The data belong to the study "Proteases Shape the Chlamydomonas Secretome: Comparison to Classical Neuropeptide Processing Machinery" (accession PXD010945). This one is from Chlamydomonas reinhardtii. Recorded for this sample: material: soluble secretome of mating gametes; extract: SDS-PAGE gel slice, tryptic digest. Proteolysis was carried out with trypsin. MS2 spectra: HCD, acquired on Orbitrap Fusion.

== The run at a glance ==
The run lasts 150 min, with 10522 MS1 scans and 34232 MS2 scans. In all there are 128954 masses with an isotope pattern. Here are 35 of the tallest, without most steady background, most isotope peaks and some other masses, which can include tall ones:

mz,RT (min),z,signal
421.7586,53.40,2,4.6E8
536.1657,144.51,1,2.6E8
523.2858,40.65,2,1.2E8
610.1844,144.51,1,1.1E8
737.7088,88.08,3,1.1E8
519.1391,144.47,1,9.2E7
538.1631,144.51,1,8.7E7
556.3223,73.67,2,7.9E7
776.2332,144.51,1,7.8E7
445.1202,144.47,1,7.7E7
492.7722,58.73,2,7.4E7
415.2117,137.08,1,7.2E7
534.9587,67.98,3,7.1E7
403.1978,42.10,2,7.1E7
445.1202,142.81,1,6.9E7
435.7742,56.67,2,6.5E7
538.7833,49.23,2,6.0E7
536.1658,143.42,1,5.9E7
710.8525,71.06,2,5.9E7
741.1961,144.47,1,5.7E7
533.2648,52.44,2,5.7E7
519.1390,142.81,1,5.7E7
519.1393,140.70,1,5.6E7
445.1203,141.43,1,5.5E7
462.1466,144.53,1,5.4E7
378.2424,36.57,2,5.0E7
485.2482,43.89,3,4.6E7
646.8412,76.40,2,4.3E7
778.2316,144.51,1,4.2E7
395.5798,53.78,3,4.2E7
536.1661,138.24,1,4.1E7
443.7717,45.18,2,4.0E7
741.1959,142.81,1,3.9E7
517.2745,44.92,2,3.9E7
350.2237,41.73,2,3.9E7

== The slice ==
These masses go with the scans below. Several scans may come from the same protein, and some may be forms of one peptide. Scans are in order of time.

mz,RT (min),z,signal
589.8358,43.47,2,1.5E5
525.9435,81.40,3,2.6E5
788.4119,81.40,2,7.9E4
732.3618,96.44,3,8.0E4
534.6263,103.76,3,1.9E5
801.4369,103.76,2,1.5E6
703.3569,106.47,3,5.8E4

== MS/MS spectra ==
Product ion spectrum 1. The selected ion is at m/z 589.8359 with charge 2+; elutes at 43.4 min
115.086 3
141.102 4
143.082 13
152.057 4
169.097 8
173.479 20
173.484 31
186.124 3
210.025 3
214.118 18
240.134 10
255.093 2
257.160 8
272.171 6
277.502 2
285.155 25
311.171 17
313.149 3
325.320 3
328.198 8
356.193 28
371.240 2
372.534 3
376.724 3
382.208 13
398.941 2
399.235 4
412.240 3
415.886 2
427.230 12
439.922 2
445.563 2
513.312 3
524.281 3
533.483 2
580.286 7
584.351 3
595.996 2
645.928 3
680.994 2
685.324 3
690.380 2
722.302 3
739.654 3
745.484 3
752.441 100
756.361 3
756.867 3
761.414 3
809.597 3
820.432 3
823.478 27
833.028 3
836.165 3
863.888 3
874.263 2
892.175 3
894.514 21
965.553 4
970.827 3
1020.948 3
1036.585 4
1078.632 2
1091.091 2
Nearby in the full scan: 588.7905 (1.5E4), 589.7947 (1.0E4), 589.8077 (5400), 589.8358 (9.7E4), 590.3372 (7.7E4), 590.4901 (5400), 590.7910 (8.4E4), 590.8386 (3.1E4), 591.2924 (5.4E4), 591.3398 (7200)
Rank 1: AAAAAAPAAAAVPR, probability 0.99
Fragment annotation:
115.086,a2
141.102,internal AP-CO
143.082,b2
169.097,internal AP
186.124,a3
214.118,b3
240.134,internal AAP
257.160,a4
272.171,y2
285.155,b4
311.171,internal AAAP
328.198,y7++
356.193,b5
371.240,y3
376.724,y8++
382.208,internal PAAAA
399.235,a6
412.240,y9++
427.230,b6
513.312,y5
524.281,b7
584.351,y6
752.441,y8
823.478,y9
894.514,y10
965.553,y11
1036.585,y12

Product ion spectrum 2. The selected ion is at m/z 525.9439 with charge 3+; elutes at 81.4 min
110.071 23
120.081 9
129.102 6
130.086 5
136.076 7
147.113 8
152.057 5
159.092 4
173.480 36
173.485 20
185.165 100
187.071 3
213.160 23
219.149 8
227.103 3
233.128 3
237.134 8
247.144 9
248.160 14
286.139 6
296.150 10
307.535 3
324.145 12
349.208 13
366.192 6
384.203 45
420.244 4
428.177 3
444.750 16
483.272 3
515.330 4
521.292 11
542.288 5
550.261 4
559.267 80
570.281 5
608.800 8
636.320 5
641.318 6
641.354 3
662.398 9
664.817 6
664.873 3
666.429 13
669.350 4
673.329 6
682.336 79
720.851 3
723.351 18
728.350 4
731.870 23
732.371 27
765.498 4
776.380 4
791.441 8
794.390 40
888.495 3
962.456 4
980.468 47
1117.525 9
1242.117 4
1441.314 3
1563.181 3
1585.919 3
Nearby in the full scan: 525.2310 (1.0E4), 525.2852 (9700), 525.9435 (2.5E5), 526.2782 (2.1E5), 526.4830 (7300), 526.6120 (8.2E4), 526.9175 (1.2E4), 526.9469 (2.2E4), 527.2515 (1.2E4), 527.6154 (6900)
Rank 1: LVFVHWASDTATTK, probability 0.99
Fragment annotation:
110.071,imm. H
120.081,imm. F
129.102,y1-H2O
130.086,y1-NH3
147.113,y1
159.092,imm. W
185.165,a2
213.160,b2
219.149,internal VF-CO
237.134,internal VH
247.144,internal VF
248.160,y2
296.150,internal HW-CO
324.145,internal HW
349.208,y3
384.203,internal FVH
420.244,y4
483.272,internal VFVH
521.292,y5
550.261,y10-H2O++
559.267,y10++
570.281,internal FVHW
608.800,y11++
636.320,y6
673.329,y12-H2O++
682.336,y12++
723.351,y7
731.870,y13++
732.371,y13++ iso1
776.380,y8-H2O
794.390,y8
962.456,y9-H2O
980.468,y9
1117.525,y10

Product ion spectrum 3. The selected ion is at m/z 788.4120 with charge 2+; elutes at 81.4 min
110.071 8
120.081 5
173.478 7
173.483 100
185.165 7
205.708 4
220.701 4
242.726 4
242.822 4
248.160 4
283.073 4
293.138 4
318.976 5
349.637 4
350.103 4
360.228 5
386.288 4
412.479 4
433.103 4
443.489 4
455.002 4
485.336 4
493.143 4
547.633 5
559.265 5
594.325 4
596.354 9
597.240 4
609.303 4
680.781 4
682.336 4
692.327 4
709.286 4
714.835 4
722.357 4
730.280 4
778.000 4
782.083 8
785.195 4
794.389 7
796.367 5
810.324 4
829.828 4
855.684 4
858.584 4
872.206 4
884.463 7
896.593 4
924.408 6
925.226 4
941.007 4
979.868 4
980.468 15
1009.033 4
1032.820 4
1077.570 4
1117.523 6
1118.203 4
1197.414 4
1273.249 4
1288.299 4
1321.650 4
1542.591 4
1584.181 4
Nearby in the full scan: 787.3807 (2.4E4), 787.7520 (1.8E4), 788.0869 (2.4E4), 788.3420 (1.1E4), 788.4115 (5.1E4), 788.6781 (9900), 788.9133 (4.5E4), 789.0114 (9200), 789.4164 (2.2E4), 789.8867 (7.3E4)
The same neutral mass as scan 2, in a different charge state and at about the same time. The peaks in common include that scan's y2, y8, y9, y10, y10++ and y12++.
Rank 1: LVFVHWASDTATTK, probability 0.90
Fragment annotation:
110.071,imm. H
120.081,imm. F
185.165,a2
248.160,y2
360.228,b3
559.265,y10++
596.354,b5
682.336,y12++
794.389,y8
980.468,y9
1117.523,y10

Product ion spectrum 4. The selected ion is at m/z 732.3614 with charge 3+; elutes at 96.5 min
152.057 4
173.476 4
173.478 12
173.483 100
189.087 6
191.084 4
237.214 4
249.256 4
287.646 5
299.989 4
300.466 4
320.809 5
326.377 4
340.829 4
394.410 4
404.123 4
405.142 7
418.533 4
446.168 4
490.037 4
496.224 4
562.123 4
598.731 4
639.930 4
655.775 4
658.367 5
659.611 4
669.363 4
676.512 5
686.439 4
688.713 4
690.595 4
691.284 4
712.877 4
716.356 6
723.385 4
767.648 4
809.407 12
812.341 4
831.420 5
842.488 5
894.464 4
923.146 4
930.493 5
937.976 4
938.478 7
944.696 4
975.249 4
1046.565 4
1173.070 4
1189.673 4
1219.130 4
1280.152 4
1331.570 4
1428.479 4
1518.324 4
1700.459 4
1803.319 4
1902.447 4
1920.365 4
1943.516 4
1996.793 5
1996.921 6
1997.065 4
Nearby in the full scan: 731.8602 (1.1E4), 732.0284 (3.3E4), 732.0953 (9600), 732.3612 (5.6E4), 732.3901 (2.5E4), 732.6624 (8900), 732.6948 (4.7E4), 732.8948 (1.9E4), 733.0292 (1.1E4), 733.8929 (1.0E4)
Rank 1: TSMSGISVSDQC(cam)VAIFNHIK selected as M+1, probability 0.90
Fragment annotation:
189.087,b2
446.168,b5-H2O
658.367,y5
716.356,y12++
809.407,y14++
842.488,y7
894.464,y16++
937.976,y17++
938.478,y17++ iso1

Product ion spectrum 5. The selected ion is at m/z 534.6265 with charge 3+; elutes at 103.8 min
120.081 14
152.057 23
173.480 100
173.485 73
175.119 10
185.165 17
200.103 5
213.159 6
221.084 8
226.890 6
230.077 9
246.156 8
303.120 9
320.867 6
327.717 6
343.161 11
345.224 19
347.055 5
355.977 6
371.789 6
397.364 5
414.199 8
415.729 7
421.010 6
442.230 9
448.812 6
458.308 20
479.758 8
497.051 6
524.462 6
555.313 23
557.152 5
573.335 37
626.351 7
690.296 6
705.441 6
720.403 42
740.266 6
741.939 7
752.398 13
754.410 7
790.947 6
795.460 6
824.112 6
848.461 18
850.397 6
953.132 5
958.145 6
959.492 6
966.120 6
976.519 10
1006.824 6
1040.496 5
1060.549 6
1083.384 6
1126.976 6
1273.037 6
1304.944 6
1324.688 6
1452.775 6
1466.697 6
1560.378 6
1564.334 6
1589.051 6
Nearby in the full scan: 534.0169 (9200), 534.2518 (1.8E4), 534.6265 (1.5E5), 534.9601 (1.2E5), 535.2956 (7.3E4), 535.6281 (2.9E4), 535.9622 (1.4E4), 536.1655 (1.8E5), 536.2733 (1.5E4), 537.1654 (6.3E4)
Rank 1: LVDNLAQQFDIVAR, probability 0.99
Fragment annotation:
120.081,imm. F
175.119,y1
185.165,a2
213.159,b2
246.156,y2
343.161,internal DNL
345.224,y3
414.199,internal DNLA
415.729,y7-H2O++
442.230,b4
458.308,y4
479.758,y8-H2O++
555.313,b5
573.335,y5
626.351,b6
720.403,y6
754.410,b7
848.461,y7
959.492,y8-NH3
976.519,y8

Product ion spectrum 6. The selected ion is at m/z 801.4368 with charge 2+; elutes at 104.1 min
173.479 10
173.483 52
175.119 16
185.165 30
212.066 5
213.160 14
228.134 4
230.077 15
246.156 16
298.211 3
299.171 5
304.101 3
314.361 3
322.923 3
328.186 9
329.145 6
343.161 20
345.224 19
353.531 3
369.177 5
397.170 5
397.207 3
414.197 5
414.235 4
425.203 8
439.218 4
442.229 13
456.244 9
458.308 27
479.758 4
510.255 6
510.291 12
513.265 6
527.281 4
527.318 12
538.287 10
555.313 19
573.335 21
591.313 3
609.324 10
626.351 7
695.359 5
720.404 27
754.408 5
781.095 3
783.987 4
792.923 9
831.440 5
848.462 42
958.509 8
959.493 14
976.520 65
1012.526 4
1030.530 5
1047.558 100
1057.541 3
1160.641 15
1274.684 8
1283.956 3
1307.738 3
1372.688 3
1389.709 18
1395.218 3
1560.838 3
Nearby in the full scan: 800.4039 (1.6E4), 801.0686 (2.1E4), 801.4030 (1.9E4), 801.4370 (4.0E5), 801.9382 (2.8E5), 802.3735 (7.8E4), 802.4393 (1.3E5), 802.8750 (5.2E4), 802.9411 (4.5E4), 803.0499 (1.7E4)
The same neutral mass as scan 5, in a different charge state and at about the same time. Recurring here: scan 5's y1, y2, y3, y4, y5, y6, y7 and y8.
Rank 1: LVDNLAQQFDIVAR, probability 0.99
Fragment annotation:
175.119,y1
185.165,a2
213.160,b2
228.134,internal NL
230.077,internal DN
246.156,y2
299.171,internal NLA
328.186,b3
329.145,internal VDN
343.161,internal DNL
345.224,y3
414.197,internal DNLA
414.235,a4
425.203,b4-NH3
442.229,b4
458.308,y4
479.758,y8-H2O++
527.318,a5
538.287,b5-NH3
555.313,b5
573.335,y5
609.324,b6-NH3
626.351,b6
695.359,y12++
720.404,y6
754.408,b7
792.923,parent-NH3++
831.440,y7-NH3
848.462,y7
958.509,y8-H2O
959.493,y8-NH3
976.520,y8
1030.530,y9-NH3
1047.558,y9
1160.641,y10
1274.684,y11
1372.688,y12-NH3
1389.709,y12

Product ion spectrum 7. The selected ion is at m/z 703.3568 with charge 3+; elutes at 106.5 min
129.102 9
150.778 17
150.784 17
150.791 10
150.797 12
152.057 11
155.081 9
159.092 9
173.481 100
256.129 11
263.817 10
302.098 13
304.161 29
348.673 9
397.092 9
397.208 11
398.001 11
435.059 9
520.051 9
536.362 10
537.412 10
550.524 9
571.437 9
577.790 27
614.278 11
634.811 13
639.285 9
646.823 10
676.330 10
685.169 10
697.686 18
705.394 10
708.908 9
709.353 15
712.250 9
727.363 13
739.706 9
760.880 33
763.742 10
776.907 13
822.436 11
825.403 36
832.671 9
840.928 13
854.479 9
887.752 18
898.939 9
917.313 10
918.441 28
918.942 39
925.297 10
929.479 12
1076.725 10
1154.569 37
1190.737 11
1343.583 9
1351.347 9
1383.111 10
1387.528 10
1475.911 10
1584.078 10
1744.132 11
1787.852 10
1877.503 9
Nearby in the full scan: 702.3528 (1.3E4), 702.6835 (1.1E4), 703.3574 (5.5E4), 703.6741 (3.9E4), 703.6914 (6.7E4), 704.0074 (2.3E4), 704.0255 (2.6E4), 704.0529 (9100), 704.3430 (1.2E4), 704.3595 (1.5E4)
Rank 1: QALDEGLLNPEDYDFIKK, probability 0.90
Fragment annotation:
129.102,y1-H2O
577.790,y9++
614.278,b6
634.811,y10++
697.686,parent-NH3+++
709.353,b7-H2O
727.363,b7
822.436,b8-H2O
840.928,y14++
1154.569,y9

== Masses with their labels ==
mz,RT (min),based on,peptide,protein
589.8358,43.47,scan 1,AAAAAAPAAAAVPR,Uncharacterized protein (A8ITH3)
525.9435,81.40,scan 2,LVFVHWASDTATTK,Uncharacterized protein (A8ITH3)
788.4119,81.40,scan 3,LVFVHWASDTATTK,Uncharacterized protein (A8ITH3)
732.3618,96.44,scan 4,TSMSGISVSDQC(cam)VAIFNHIK selected as M+1,Uncharacterized protein (A8ITH3)
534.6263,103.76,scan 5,LVDNLAQQFDIVAR,PURA
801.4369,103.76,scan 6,LVDNLAQQFDIVAR,PURA
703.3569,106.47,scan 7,QALDEGLLNPEDYDFIKK,Uncharacterized protein (A8ITH3)

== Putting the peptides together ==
- Scans 1, 2, 3, 4 and 7: 4 peptides of Uncharacterized protein (CHLRE_07g339050v5, A8ITH3). These scans cover residues 12-29, 122-135, 169-188 and 252-265 of its 312 residues.